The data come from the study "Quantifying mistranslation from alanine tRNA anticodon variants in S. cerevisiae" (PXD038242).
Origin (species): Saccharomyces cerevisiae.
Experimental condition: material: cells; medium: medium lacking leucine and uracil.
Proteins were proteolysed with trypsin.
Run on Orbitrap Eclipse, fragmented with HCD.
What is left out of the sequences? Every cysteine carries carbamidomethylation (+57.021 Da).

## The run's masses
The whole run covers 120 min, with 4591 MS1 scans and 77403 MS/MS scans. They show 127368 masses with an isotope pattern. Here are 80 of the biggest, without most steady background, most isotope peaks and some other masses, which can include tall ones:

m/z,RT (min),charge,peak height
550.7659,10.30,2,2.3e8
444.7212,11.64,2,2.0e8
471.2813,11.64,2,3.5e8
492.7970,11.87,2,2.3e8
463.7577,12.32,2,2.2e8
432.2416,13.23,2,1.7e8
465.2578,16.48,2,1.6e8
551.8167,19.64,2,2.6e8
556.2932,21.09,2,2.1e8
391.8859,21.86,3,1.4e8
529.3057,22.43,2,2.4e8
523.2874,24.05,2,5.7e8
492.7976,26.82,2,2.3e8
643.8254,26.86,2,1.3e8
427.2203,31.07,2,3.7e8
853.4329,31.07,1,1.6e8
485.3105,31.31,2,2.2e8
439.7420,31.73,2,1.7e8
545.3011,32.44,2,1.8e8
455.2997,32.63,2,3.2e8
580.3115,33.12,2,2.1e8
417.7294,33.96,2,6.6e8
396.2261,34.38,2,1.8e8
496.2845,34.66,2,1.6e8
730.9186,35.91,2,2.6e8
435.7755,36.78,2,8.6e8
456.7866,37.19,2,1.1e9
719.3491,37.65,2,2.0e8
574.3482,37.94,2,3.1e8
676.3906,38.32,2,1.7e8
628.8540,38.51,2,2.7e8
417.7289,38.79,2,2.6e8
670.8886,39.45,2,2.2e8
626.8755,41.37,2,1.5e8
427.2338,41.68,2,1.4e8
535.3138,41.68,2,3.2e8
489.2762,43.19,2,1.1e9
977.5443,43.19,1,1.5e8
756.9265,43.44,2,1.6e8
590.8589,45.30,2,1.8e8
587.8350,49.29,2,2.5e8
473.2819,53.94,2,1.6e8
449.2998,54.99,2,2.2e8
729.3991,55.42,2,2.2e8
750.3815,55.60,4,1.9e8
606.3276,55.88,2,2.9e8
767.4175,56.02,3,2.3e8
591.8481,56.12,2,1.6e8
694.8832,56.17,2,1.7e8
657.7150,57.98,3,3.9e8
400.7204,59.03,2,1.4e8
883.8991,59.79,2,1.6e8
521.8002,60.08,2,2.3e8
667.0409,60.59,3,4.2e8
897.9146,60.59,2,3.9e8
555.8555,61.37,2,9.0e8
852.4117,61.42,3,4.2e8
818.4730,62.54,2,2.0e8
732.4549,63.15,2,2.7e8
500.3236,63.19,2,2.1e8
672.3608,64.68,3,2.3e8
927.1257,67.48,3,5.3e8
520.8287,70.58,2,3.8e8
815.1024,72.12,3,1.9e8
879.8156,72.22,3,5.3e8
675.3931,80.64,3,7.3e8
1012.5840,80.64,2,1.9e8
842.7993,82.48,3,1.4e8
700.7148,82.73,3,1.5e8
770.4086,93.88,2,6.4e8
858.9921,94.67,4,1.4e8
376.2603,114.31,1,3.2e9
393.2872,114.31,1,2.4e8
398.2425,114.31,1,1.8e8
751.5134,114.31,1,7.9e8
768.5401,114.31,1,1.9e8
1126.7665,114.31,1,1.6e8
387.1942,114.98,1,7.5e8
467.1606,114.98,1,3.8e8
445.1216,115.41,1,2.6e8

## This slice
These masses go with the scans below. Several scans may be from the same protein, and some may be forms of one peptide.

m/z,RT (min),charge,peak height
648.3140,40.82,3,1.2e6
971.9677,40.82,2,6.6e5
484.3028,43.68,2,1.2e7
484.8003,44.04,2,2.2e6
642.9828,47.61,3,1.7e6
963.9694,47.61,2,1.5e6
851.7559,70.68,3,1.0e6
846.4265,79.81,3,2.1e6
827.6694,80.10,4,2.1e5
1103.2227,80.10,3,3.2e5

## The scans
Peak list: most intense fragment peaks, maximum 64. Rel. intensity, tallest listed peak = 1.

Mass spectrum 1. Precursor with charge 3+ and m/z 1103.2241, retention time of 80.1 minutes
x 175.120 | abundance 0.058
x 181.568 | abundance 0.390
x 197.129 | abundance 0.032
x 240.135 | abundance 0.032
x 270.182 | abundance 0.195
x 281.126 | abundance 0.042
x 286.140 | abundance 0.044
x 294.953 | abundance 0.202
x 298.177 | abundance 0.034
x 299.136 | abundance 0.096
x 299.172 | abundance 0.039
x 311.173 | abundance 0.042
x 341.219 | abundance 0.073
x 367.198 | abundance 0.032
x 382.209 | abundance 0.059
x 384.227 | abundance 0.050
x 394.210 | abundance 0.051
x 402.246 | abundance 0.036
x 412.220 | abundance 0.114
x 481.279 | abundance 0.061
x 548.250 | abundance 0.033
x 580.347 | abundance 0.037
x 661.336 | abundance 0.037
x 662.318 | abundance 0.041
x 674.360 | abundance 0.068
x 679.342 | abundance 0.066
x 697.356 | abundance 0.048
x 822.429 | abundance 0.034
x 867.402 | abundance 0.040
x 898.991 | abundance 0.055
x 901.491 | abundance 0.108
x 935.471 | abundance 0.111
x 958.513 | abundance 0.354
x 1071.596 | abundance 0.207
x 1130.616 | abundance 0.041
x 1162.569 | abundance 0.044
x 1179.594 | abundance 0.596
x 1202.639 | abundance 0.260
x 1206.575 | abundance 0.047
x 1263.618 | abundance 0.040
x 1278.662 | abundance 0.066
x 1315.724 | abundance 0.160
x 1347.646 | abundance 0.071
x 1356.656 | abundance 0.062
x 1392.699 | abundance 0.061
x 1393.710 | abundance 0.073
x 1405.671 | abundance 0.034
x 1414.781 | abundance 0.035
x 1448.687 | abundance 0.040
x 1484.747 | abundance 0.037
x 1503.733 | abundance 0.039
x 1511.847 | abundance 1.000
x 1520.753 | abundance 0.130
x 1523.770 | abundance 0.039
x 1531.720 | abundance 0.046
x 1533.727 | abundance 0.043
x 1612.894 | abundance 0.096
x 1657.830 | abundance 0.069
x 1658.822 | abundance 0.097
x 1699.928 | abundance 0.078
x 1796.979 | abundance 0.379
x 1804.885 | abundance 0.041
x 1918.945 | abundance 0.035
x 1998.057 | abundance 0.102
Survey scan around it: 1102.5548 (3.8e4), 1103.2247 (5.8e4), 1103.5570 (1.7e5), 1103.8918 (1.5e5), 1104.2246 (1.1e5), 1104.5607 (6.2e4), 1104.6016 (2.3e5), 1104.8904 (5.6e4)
Ion assignments: 175.120 (y1 +R) | 402.246 (y4 +GIG) | 674.360 (y7 +GQS) | 935.471 (y10 +GGF) | 1179.594 (y12 +PF) | 1278.662 (y13 +V) | 1392.699 (y14 +N) | 1520.753 (y15 +Q) | 1657.830 (y16 +H) | 1804.885 (y17 +F) | 1918.945 (y18 +N) | 270.182 (b2 +VK(ac)) | 341.219 (b3 +A) | 1162.569 (y12-NH3) | 481.279 (b5-H2O) | 580.347 (b6-H2O) | 299.172 (int K(ac)AG) | 311.173 (int NVP) | 1393.710 (y14 isotope) | 1658.822 (y16 isotope)
Possible peptides:
1. VK(ac)AGTVWINTYNNFHQNVPFGGFGQSGIGR, high

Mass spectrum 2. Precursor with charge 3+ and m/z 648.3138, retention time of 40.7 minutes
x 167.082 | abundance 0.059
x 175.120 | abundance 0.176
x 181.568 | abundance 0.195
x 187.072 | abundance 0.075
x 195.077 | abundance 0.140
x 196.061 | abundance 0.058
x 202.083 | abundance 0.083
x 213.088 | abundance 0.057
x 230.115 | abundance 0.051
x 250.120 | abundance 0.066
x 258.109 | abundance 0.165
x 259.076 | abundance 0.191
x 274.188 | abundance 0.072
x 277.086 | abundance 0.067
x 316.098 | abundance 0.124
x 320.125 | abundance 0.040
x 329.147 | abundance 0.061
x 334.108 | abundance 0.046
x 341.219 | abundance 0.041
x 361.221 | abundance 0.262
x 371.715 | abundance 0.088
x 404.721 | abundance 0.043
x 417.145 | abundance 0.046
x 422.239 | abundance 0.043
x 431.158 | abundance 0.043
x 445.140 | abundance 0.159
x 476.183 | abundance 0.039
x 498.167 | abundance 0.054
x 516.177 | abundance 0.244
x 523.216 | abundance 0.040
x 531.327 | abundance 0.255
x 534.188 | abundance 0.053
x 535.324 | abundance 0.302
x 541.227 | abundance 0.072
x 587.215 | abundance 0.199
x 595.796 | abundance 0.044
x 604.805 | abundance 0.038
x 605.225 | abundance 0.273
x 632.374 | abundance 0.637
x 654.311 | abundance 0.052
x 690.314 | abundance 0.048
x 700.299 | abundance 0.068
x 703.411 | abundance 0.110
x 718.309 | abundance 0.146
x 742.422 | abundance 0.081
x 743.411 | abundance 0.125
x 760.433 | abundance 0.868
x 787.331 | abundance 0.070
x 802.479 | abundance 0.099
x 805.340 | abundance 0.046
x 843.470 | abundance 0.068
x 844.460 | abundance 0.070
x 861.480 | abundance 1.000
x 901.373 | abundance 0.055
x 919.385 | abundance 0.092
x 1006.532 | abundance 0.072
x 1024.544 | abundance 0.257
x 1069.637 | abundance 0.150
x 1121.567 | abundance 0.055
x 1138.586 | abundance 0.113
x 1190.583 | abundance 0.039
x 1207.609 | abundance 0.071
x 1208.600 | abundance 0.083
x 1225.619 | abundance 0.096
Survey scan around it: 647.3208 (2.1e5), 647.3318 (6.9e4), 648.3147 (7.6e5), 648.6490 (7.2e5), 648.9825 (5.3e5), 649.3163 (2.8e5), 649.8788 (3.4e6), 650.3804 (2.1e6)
Ion assignments: 175.120 (y1 +R) | 274.188 (y2 +V) | 361.221 (y3 +S) | 531.327 (y4 +K(ac)) | 632.374 (y5 +T) | 760.433 (y6 +Q) | 861.480 (y7 +T) | 1024.544 (y8 +Y) | 1138.586 (y9 +N) | 1225.619 (y10 +S) | 277.086 (b2 +EM(ox)) | 334.108 (b3 +G) | 534.188 (b5 +EA) | 605.225 (b6 +A) | 718.309 (b7 +L) | 805.340 (b8 +S) | 919.385 (b9 +N) | 742.422 (y6-H2O) | 743.411 (y6-NH3) | 371.715 (y6-H2O++) | 843.470 (y7-H2O) | 844.460 (y7-NH3) | 422.239 (y7-H2O++) | 1006.532 (y8-H2O) | 1121.567 (y9-NH3) | 1207.609 (y10-H2O) | 1208.600 (y10-NH3) | 604.805 (y10-NH3++) | 213.088 (b2-CH4SO) | 259.076 (b2-H2O) | 316.098 (b3-H2O) | 445.140 (b4-H2O) | 516.177 (b5-H2O) | 541.227 (b6-CH4SO) | 587.215 (b6-H2O) | 654.311 (b7-CH4SO) | 700.299 (b7-H2O) | 787.331 (b8-H2O) | 901.373 (b9-H2O) | 690.314 (a7) | 187.072 (int GE) | 202.083 (int SN) | 230.115 (int TQ) | 258.109 (int GEA) | 329.147 (int GEAA)
Possible peptides:
1. EM(ox)GEAALSNYTQTK(ac)SVR, very high

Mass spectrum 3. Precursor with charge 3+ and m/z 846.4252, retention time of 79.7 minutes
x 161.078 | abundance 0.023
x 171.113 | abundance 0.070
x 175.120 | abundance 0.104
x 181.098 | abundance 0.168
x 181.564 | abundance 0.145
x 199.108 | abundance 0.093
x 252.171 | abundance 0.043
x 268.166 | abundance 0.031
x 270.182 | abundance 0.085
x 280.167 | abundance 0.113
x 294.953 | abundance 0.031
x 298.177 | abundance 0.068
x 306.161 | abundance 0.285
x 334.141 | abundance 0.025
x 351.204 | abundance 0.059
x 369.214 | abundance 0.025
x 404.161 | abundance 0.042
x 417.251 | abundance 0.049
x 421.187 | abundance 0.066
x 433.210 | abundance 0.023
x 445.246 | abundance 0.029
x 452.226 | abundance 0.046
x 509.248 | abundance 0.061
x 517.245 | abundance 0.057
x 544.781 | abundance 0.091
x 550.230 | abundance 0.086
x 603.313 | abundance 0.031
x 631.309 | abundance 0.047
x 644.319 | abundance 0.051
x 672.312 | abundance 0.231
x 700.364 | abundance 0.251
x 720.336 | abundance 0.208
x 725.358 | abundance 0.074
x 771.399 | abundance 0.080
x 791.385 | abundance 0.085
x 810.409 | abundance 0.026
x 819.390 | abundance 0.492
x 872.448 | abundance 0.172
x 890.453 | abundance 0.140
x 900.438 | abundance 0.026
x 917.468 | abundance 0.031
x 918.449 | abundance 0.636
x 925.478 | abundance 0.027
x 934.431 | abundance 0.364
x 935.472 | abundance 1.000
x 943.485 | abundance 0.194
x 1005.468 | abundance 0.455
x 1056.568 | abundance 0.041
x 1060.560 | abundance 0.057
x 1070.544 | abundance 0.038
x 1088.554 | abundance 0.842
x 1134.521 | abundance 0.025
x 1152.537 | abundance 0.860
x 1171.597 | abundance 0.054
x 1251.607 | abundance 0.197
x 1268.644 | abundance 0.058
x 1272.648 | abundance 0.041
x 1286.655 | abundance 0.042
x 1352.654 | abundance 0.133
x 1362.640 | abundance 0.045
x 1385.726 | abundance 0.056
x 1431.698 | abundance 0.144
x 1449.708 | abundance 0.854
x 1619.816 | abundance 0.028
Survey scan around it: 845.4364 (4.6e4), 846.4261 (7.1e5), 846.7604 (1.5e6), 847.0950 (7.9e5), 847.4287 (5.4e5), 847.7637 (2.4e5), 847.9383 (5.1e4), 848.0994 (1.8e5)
Ion assignments: 175.120 (y1 +R) | 306.161 (y2 +M) | 421.187 (y3 +D) | 550.230 (y4 +E) | 720.336 (y5 +K(ac)) | 934.431 (y7 +DV) | 1005.468 (y8 +A) | 1152.537 (y9 +F) | 1251.607 (y10 +V) | 1352.654 (y11 +T) | 1449.708 (y12 +P) | 725.358 (y12++) | 1619.816 (y13 +K(ac)) | 810.409 (y13++) | 452.226 (b4) | 509.248 (b5 +G) | 672.312 (b6 +Y) | 918.449 (b8 +FV) | 1088.554 (b9 +K(ac)) | 544.781 (b9++) | 1286.655 (b11 +PT) | 1385.726 (b12 +V) | 404.161 (y3-NH3) | 1134.521 (y9-H2O) | 1431.698 (y12-H2O) | 900.438 (b8-H2O) | 1070.544 (b9-H2O) | 1268.644 (b11-H2O) | 644.319 (a6) | 890.453 (a8) | 1060.560 (a9) | 171.113 (int PT-CO) | 181.098 (int PT-H2O) | 199.108 (int PT) | 268.166 (int K(ac)P) | 270.182 (int VK(ac)) | 280.167 (int PTV-H2O) | 298.177 (int PTV) | 334.141 (int FAD) | 351.204 (int K(ac)PT-H2O) | 369.214 (int K(ac)PT) | 417.251 (int FVK(ac)) | 433.210 (int VFAD) | 445.246 (int PTVF) | 631.309 (int PTVFAD)
Possible peptides:
1. HGSK(ac)GYFVK(ac)PTVFADVK(ac)EDMR, high

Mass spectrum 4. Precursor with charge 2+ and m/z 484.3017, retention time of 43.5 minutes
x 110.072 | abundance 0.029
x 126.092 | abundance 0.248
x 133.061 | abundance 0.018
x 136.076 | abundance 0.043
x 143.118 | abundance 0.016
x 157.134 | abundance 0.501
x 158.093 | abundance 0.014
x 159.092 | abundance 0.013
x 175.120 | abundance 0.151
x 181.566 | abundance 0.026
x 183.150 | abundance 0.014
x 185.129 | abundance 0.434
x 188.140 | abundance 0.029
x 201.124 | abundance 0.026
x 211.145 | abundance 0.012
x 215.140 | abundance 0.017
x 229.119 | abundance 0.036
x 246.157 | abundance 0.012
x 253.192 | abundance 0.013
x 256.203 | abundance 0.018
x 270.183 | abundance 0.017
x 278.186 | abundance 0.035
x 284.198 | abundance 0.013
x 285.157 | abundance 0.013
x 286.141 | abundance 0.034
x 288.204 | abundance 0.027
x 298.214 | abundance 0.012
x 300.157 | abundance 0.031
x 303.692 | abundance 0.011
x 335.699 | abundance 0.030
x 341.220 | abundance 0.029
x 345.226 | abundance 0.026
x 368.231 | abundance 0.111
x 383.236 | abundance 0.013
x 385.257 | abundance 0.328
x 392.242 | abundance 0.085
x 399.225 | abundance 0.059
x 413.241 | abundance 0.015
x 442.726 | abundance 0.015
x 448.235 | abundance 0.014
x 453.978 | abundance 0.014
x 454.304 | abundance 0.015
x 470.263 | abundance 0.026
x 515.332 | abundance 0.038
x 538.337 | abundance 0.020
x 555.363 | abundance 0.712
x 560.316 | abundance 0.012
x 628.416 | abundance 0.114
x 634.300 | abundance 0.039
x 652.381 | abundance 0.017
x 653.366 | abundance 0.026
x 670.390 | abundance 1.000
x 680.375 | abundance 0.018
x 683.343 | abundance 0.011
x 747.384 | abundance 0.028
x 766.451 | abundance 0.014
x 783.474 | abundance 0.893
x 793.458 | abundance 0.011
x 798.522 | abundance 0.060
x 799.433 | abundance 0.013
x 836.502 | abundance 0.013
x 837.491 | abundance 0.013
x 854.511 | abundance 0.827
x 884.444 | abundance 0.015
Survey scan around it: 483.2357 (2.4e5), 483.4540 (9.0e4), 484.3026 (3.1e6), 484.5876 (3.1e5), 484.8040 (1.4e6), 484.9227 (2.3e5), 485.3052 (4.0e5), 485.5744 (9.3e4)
Ion assignments: 175.120 (y1 +R) | 288.204 (y2 +I) | 385.257 (y3 +P) | 555.363 (y4 +K(ac)) | 278.186 (y4++) | 670.390 (y5 +D) | 335.699 (y5++) | 783.474 (y6 +I) | 392.242 (y6++) | 854.511 (y7 +A) | 185.129 (b2 +IA) | 298.214 (b3 +I) | 413.241 (b4 +D) | 158.093 (y1-NH3) | 368.231 (y3-NH3) | 538.337 (y4-NH3) | 652.381 (y5-H2O) | 653.366 (y5-NH3) | 766.451 (y6-NH3) | 383.236 (y6-H2O++) | 836.502 (y7-H2O) | 837.491 (y7-NH3) | 157.134 (a2) | 183.150 (int PI-CO) | 201.124 (int ID-CO) | 211.145 (int PI) | 229.119 (int ID) | 286.141 (int DK(ac)) | 300.157 (int AID) | 399.225 (int IDK(ac)) | 470.263 (int AIDK(ac)) | 126.092 (immonium K(ac)-NH3) | 143.118 (immonium K(ac))
Possible peptides:
1. IAIDK(ac)PIR, very high

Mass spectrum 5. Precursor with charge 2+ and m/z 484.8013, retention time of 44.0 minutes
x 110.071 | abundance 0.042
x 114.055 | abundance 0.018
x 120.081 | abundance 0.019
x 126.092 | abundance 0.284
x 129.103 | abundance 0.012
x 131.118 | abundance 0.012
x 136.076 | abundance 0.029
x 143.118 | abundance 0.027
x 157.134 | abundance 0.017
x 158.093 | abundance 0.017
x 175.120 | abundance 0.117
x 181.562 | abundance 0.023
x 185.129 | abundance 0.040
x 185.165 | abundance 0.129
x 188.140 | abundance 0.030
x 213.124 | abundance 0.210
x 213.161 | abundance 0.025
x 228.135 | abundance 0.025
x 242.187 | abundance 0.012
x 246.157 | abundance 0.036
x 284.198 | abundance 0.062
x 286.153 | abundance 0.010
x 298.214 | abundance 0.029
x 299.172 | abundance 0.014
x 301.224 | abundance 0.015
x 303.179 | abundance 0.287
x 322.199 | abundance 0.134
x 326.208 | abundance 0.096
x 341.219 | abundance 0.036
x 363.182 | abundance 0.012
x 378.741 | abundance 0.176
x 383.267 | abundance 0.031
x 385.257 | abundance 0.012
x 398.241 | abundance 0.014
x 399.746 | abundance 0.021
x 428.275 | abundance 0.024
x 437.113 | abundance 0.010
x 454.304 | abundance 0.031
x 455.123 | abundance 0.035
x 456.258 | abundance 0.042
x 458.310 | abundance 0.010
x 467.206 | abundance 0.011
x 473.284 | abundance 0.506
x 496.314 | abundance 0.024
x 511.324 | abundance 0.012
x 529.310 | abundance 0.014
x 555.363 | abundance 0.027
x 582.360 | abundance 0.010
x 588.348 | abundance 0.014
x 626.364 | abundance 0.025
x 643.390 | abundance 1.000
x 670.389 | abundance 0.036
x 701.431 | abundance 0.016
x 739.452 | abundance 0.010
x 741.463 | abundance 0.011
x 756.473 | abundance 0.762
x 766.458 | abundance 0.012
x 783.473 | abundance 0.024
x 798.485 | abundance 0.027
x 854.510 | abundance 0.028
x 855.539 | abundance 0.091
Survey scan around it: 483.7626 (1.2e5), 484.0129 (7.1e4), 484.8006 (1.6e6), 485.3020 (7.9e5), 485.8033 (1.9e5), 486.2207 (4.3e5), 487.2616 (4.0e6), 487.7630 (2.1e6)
Ion assignments: 175.120 (y1 +R) | 385.257 (y3 +PI) | 555.363 (y4 +K(ac)) | 670.389 (y5 +D) | 783.473 (y6 +I) | 854.510 (y7 +A) | 185.129 (b2 +IA) | 298.214 (b3 +I) | 158.093 (y1-NH3) | 157.134 (a2) | 126.092 (immonium K(ac)-NH3) | 143.118 (immonium K(ac))
Possible peptides:
1. IAIDK(ac)PIR at M+1, moderate

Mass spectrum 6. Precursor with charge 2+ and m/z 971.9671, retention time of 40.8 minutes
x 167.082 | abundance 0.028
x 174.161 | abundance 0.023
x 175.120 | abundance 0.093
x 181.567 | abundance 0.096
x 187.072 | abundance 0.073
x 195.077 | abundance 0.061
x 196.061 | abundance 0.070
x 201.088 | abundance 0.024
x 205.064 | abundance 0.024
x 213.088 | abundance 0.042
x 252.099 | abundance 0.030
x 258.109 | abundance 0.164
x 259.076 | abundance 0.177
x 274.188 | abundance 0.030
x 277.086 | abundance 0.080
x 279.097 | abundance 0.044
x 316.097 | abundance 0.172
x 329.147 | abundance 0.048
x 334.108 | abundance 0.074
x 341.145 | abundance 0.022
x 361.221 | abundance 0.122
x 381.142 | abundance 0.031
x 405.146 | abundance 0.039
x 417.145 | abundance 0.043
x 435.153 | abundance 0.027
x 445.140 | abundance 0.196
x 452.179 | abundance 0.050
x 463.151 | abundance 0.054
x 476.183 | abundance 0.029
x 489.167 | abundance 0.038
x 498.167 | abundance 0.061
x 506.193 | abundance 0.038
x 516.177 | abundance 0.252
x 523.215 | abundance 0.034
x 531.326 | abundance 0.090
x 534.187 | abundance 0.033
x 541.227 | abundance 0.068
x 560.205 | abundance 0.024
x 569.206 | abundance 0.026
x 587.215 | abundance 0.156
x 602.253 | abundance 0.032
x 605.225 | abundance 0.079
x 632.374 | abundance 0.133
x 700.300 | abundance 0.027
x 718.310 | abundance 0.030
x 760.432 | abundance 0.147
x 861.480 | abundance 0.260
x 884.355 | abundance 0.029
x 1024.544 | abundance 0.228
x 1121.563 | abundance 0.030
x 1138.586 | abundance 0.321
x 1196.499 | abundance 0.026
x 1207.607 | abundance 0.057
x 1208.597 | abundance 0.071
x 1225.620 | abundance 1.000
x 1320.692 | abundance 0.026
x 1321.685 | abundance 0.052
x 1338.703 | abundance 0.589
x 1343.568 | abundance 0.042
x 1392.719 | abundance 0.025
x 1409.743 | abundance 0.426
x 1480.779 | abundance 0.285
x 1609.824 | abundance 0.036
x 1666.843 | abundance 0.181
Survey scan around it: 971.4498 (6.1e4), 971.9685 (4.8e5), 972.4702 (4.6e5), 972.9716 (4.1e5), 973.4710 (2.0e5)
The same neutral mass as scan 2, at another charge and at about the same time. Recurring here: that scan's y3, y4, y5, y6, y7, y8, y9 and y10.
Ion assignments: 175.120 (y1 +R) | 274.188 (y2 +V) | 361.221 (y3 +S) | 531.326 (y4 +K(ac)) | 632.374 (y5 +T) | 760.432 (y6 +Q) | 861.480 (y7 +T) | 1024.544 (y8 +Y) | 1138.586 (y9 +N) | 1225.620 (y10 +S) | 1338.703 (y11 +L) | 1409.743 (y12 +A) | 1480.779 (y13 +A) | 1609.824 (y14 +E) | 1666.843 (y15 +G) | 277.086 (b2 +EM(ox)) | 334.108 (b3 +G) | 463.151 (b4 +E) | 534.187 (b5 +A) | 605.225 (b6 +A) | 718.310 (b7 +L) | 1121.563 (y9-NH3) | 1207.607 (y10-H2O) | 1208.597 (y10-NH3) | 1320.692 (y11-H2O) | 1321.685 (y11-NH3) | 1392.719 (y12-NH3) | 213.088 (b2-CH4SO) | 259.076 (b2-H2O) | 316.097 (b3-H2O) | 445.140 (b4-H2O) | 516.177 (b5-H2O) | 541.227 (b6-CH4SO) | 587.215 (b6-H2O) | 700.300 (b7-H2O) | 435.153 (a4) | 506.193 (a5) | 187.072 (int GE) | 201.088 (int EA) | 205.064 (int M(ox)G) | 258.109 (int GEA) | 329.147 (int GEAA) | 405.146 (int M(ox)GEA)
Possible peptides:
1. EM(ox)GEAALSNYTQTK(ac)SVR, very high

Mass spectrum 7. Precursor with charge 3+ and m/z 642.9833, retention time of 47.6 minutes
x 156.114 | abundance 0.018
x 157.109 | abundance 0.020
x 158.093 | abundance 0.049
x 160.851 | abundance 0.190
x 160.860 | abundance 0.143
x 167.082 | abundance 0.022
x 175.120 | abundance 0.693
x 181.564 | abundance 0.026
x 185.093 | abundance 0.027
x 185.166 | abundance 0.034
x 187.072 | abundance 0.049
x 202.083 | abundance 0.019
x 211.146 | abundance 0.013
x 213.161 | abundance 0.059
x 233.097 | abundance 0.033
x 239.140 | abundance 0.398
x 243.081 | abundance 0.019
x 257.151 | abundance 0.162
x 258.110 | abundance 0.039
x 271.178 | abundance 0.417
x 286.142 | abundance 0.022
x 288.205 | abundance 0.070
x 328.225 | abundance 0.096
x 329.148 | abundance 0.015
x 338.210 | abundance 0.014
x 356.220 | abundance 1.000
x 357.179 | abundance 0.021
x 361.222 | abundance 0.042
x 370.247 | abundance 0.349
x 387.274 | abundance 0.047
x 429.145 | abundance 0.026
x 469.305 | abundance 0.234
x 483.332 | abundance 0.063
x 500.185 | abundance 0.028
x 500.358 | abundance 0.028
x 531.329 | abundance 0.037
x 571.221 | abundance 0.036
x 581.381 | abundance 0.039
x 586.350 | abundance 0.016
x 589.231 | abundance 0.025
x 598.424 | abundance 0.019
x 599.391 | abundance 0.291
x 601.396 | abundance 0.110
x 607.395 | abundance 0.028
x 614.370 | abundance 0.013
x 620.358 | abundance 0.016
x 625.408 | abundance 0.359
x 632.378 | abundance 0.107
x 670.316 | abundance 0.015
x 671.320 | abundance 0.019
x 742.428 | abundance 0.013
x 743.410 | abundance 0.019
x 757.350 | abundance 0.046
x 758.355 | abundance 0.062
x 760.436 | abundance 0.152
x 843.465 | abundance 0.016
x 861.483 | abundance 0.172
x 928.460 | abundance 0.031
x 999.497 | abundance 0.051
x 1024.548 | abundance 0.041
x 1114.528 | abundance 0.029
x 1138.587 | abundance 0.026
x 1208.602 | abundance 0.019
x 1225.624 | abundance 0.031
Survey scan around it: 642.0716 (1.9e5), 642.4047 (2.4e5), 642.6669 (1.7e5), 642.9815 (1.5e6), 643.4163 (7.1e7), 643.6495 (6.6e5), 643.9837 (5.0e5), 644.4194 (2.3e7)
Compared with scan 2, this peptide measures about 15.99 Da lighter. The peaks in common include that scan's y3, y4, y5, y6, y7, y8, y9 and y10. Shifted by that mass: scan 2's b6 to 589.231.
Ion assignments: 175.120 (y1 +R) | 361.222 (y3 +SV) | 531.329 (y4 +K(ac)) | 632.378 (y5 +T) | 760.436 (y6 +Q) | 861.483 (y7 +T) | 1024.548 (y8 +Y) | 1138.587 (y9 +N) | 1225.624 (y10 +S) | 589.231 (b6) | 157.109 (y1-H2O) | 158.093 (y1-NH3) | 614.370 (y5-H2O) | 742.428 (y6-H2O) | 743.410 (y6-NH3) | 843.465 (y7-H2O) | 1208.602 (y10-NH3) | 243.081 (b2-H2O) | 429.145 (b4-H2O) | 500.185 (b5-H2O) | 571.221 (b6-H2O) | 233.097 (a2) | 258.110 (int GEA) | 329.148 (int GEAA)
Possible peptides:
1. EMGEAALSNYTQTK(ac)SVR, very high

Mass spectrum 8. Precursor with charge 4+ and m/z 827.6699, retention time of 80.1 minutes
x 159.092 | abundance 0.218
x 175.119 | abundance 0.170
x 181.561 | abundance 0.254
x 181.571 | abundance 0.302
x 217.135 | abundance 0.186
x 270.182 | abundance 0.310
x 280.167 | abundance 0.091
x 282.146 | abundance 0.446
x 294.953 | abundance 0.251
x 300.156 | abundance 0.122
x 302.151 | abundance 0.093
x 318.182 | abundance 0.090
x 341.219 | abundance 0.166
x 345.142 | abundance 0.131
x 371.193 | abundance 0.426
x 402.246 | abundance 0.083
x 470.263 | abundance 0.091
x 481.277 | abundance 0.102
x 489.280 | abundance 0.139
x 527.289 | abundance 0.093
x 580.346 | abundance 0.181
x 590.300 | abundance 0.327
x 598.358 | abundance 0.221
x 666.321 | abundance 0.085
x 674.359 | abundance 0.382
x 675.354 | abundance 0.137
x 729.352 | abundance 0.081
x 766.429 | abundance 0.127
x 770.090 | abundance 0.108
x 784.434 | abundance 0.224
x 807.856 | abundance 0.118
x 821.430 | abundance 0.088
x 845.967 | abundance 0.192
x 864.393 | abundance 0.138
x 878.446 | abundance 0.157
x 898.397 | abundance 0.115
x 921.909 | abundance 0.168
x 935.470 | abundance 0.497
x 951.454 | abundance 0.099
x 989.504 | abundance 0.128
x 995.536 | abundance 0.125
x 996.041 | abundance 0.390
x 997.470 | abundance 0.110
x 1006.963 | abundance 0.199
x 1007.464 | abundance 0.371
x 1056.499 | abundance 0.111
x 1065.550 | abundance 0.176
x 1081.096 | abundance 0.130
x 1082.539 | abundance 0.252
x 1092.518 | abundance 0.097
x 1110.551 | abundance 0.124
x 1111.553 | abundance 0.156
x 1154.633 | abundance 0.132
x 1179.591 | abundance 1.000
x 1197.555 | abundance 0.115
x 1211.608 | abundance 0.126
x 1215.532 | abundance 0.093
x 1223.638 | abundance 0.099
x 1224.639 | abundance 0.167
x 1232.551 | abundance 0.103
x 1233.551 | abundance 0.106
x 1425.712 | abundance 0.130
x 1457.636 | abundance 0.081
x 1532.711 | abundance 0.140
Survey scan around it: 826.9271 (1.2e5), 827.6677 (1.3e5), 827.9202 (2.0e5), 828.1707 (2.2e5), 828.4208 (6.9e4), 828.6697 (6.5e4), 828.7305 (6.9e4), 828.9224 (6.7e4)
The same neutral mass as scan 1, in a different charge state and at about the same time. Shared peaks include that scan's b2, b3, y1, y4, y7, y10 and y12.
Ion assignments: 175.119 (y1 +R) | 402.246 (y4 +GIG) | 489.280 (y5 +S) | 674.359 (y7 +GQ) | 821.430 (y8 +F) | 878.446 (y9 +G) | 935.470 (y10 +G) | 1082.539 (y11 +F) | 1179.591 (y12 +P) | 590.300 (y12++) | 270.182 (b2 +VK(ac)) | 341.219 (b3 +A) | 598.358 (b6 +GTV) | 784.434 (b7 +W) | 951.454 (y18-NH3++) | 1197.555 (y22-NH3++) | 481.277 (b5-H2O) | 580.346 (b6-H2O) | 766.429 (b7-H2O) | 302.151 (int PFG) | 159.092 (immonium W)
Possible peptides:
1. VK(ac)AGTVWINTYNNFHQNVPFGGFGQSGIGR, high
2. (ac)-VKAGTVWINTYNNFHQNVPFGGFGQSGIGR, very low
Localization is not certain.

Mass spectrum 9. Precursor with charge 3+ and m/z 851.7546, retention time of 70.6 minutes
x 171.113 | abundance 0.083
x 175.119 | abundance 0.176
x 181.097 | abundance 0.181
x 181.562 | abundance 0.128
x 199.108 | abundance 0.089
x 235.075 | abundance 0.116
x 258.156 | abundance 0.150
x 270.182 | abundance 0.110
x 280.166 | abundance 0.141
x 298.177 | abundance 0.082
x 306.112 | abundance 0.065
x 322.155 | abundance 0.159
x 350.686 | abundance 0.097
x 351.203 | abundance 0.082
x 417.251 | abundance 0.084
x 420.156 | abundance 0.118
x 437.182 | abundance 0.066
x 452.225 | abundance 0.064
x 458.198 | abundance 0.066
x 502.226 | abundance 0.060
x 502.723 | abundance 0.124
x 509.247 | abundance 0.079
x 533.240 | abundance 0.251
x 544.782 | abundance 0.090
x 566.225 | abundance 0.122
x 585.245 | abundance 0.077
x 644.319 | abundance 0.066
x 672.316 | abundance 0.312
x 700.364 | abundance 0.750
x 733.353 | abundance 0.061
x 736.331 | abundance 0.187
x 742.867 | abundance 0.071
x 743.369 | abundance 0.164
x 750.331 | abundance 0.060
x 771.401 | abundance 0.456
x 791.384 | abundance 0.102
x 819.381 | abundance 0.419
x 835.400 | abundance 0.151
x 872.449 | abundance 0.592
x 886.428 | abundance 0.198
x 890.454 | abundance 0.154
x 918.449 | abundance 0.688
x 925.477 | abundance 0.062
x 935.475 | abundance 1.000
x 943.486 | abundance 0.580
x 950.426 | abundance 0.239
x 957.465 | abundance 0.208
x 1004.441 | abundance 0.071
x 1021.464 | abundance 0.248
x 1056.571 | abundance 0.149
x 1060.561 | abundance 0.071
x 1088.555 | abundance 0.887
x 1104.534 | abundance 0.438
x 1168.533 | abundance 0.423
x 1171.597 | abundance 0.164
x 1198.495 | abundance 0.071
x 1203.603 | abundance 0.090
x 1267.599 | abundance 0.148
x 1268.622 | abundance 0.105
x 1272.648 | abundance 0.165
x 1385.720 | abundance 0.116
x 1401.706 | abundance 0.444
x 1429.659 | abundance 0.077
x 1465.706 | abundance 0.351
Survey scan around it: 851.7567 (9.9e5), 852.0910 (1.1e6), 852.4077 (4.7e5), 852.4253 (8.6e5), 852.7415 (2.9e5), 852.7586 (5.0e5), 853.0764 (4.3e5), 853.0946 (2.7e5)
Relative to scan 3, this peptide measures about 15.99 Da heavier. The peaks in common include that scan's b4, b5, b6, b8, b9, b9++, b12 and y1. Moved by the same mass: that scan's y2 to 322.155, y3 to 437.182, y4 to 566.225, y5 to 736.331, y7 to 950.426.
Ion assignments: 175.119 (y1 +R) | 322.155 (y2 +M(ox)) | 437.182 (y3 +D) | 566.225 (y4 +E) | 736.331 (y5 +K(ac)) | 835.400 (y6 +V) | 950.426 (y7 +D) | 1021.464 (y8 +A) | 1168.533 (y9 +F) | 1267.599 (y10 +V) | 1465.706 (y12 +PT) | 733.353 (y12++) | 452.225 (b4) | 509.247 (b5 +G) | 672.316 (b6 +Y) | 819.381 (b7 +F) | 918.449 (b8 +V) | 1088.555 (b9 +K(ac)) | 544.782 (b9++) | 1385.720 (b12 +PTV) | 258.156 (y2-CH4SO) | 420.156 (y3-NH3) | 771.401 (y6-CH4SO) | 886.428 (y7-CH4SO) | 957.465 (y8-CH4SO) | 1004.441 (y8-NH3) | 502.226 (y8-H2O++) | 502.723 (y8-NH3++) | 1104.534 (y9-CH4SO) | 1203.603 (y10-CH4SO) | 1401.706 (y12-CH4SO) | 644.319 (a6) | 791.384 (a7) | 890.454 (a8) | 1060.561 (a9) | 171.113 (int PT-CO) | 181.097 (int PT-H2O) | 199.108 (int PT) | 270.182 (int VK(ac)) | 280.166 (int PTV-H2O) | 298.177 (int PTV) | 417.251 (int FVK(ac))
Possible peptides:
1. HGSK(ac)GYFVK(ac)PTVFADVK(ac)EDM(ox)R, high

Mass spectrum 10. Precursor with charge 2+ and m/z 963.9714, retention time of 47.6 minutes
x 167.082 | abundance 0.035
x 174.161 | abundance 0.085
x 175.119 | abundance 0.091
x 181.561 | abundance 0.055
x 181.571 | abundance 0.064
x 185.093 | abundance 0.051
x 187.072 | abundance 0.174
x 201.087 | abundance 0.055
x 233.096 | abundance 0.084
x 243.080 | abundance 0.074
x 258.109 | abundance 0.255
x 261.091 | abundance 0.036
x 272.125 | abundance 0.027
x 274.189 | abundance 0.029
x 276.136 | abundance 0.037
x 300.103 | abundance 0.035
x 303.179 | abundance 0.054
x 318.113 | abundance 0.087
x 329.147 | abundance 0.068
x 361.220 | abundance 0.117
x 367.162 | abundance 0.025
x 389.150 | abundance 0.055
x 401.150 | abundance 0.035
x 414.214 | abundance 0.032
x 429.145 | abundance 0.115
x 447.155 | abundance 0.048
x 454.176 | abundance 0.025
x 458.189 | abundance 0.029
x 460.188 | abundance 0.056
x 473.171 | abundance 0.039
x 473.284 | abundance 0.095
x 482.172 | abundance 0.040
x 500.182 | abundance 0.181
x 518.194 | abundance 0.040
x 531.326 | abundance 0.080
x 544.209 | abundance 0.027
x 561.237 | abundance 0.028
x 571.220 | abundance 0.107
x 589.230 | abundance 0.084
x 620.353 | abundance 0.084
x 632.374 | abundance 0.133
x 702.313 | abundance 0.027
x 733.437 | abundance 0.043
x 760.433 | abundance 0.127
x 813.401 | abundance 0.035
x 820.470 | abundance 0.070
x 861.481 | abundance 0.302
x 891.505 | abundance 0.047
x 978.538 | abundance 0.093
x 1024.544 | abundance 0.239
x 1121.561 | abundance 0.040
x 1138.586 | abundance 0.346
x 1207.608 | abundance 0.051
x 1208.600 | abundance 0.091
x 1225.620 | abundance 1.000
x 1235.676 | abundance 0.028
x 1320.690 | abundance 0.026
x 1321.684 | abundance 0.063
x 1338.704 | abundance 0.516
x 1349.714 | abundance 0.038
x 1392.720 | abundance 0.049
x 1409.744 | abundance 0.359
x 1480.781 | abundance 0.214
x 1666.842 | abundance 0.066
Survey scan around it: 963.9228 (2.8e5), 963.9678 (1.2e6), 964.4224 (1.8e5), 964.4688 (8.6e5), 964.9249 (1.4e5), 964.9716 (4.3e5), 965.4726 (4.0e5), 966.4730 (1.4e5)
The same neutral mass as scan 7, in a different charge state and at about the same time. The peaks in common include that scan's y3, y4, y5, y6, y7, y8, y9 and y10.
Ion assignments: 175.119 (y1 +R) | 274.189 (y2 +V) | 361.220 (y3 +S) | 531.326 (y4 +K(ac)) | 632.374 (y5 +T) | 760.433 (y6 +Q) | 861.481 (y7 +T) | 1024.544 (y8 +Y) | 1138.586 (y9 +N) | 1225.620 (y10 +S) | 1338.704 (y11 +L) | 1409.744 (y12 +A) | 1480.781 (y13 +A) | 1666.842 (y15 +GE) | 261.091 (b2 +EM) | 318.113 (b3 +G) | 447.155 (b4 +E) | 518.194 (b5 +A) | 589.230 (b6 +A) | 702.313 (b7 +L) | 1121.561 (y9-NH3) | 1207.608 (y10-H2O) | 1208.600 (y10-NH3) | 1320.690 (y11-H2O) | 1321.684 (y11-NH3) | 1392.720 (y12-NH3) | 243.080 (b2-H2O) | 300.103 (b3-H2O) | 429.145 (b4-H2O) | 500.182 (b5-H2O) | 571.220 (b6-H2O) | 233.096 (a2) | 561.237 (a6) | 187.072 (int GE) | 201.087 (int EA) | 258.109 (int GEA) | 272.125 (int EAA) | 329.147 (int GEAA) | 389.150 (int MGEA)
Possible peptides:
1. EMGEAALSNYTQTK(ac)SVR, very high

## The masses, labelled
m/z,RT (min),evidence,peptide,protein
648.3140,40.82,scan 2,EM(ox)GEAALSNYTQTK(ac)SVR,ALD5
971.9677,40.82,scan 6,EM(ox)GEAALSNYTQTK(ac)SVR,ALD5
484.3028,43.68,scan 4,IAIDK(ac)PIR,ALD5
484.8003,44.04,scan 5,IAIDK(ac)PIR at M+1 (uncertain),"ALD5, if the peptide is right"
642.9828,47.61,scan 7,EMGEAALSNYTQTK(ac)SVR,ALD5
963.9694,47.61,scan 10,EMGEAALSNYTQTK(ac)SVR,ALD5
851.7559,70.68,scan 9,HGSK(ac)GYFVK(ac)PTVFADVK(ac)EDM(ox)R,ALD5
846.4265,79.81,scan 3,HGSK(ac)GYFVK(ac)PTVFADVK(ac)EDMR,ALD5
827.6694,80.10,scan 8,VK(ac)AGTVWINTYNNFHQNVPFGGFGQSGIGR (site uncertain),ALD5
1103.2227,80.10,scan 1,VK(ac)AGTVWINTYNNFHQNVPFGGFGQSGIGR,ALD5

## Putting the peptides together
- Scans 1, 2, 3, 4, 6, 7, 8, 9 and 10: 4 peptides of Aldehyde dehydrogenase 5, mitochondrial (ALD5, P40047). These scans cover residues 394-414 and 466-520 of its 520 residues. Scan 5 may belong here too.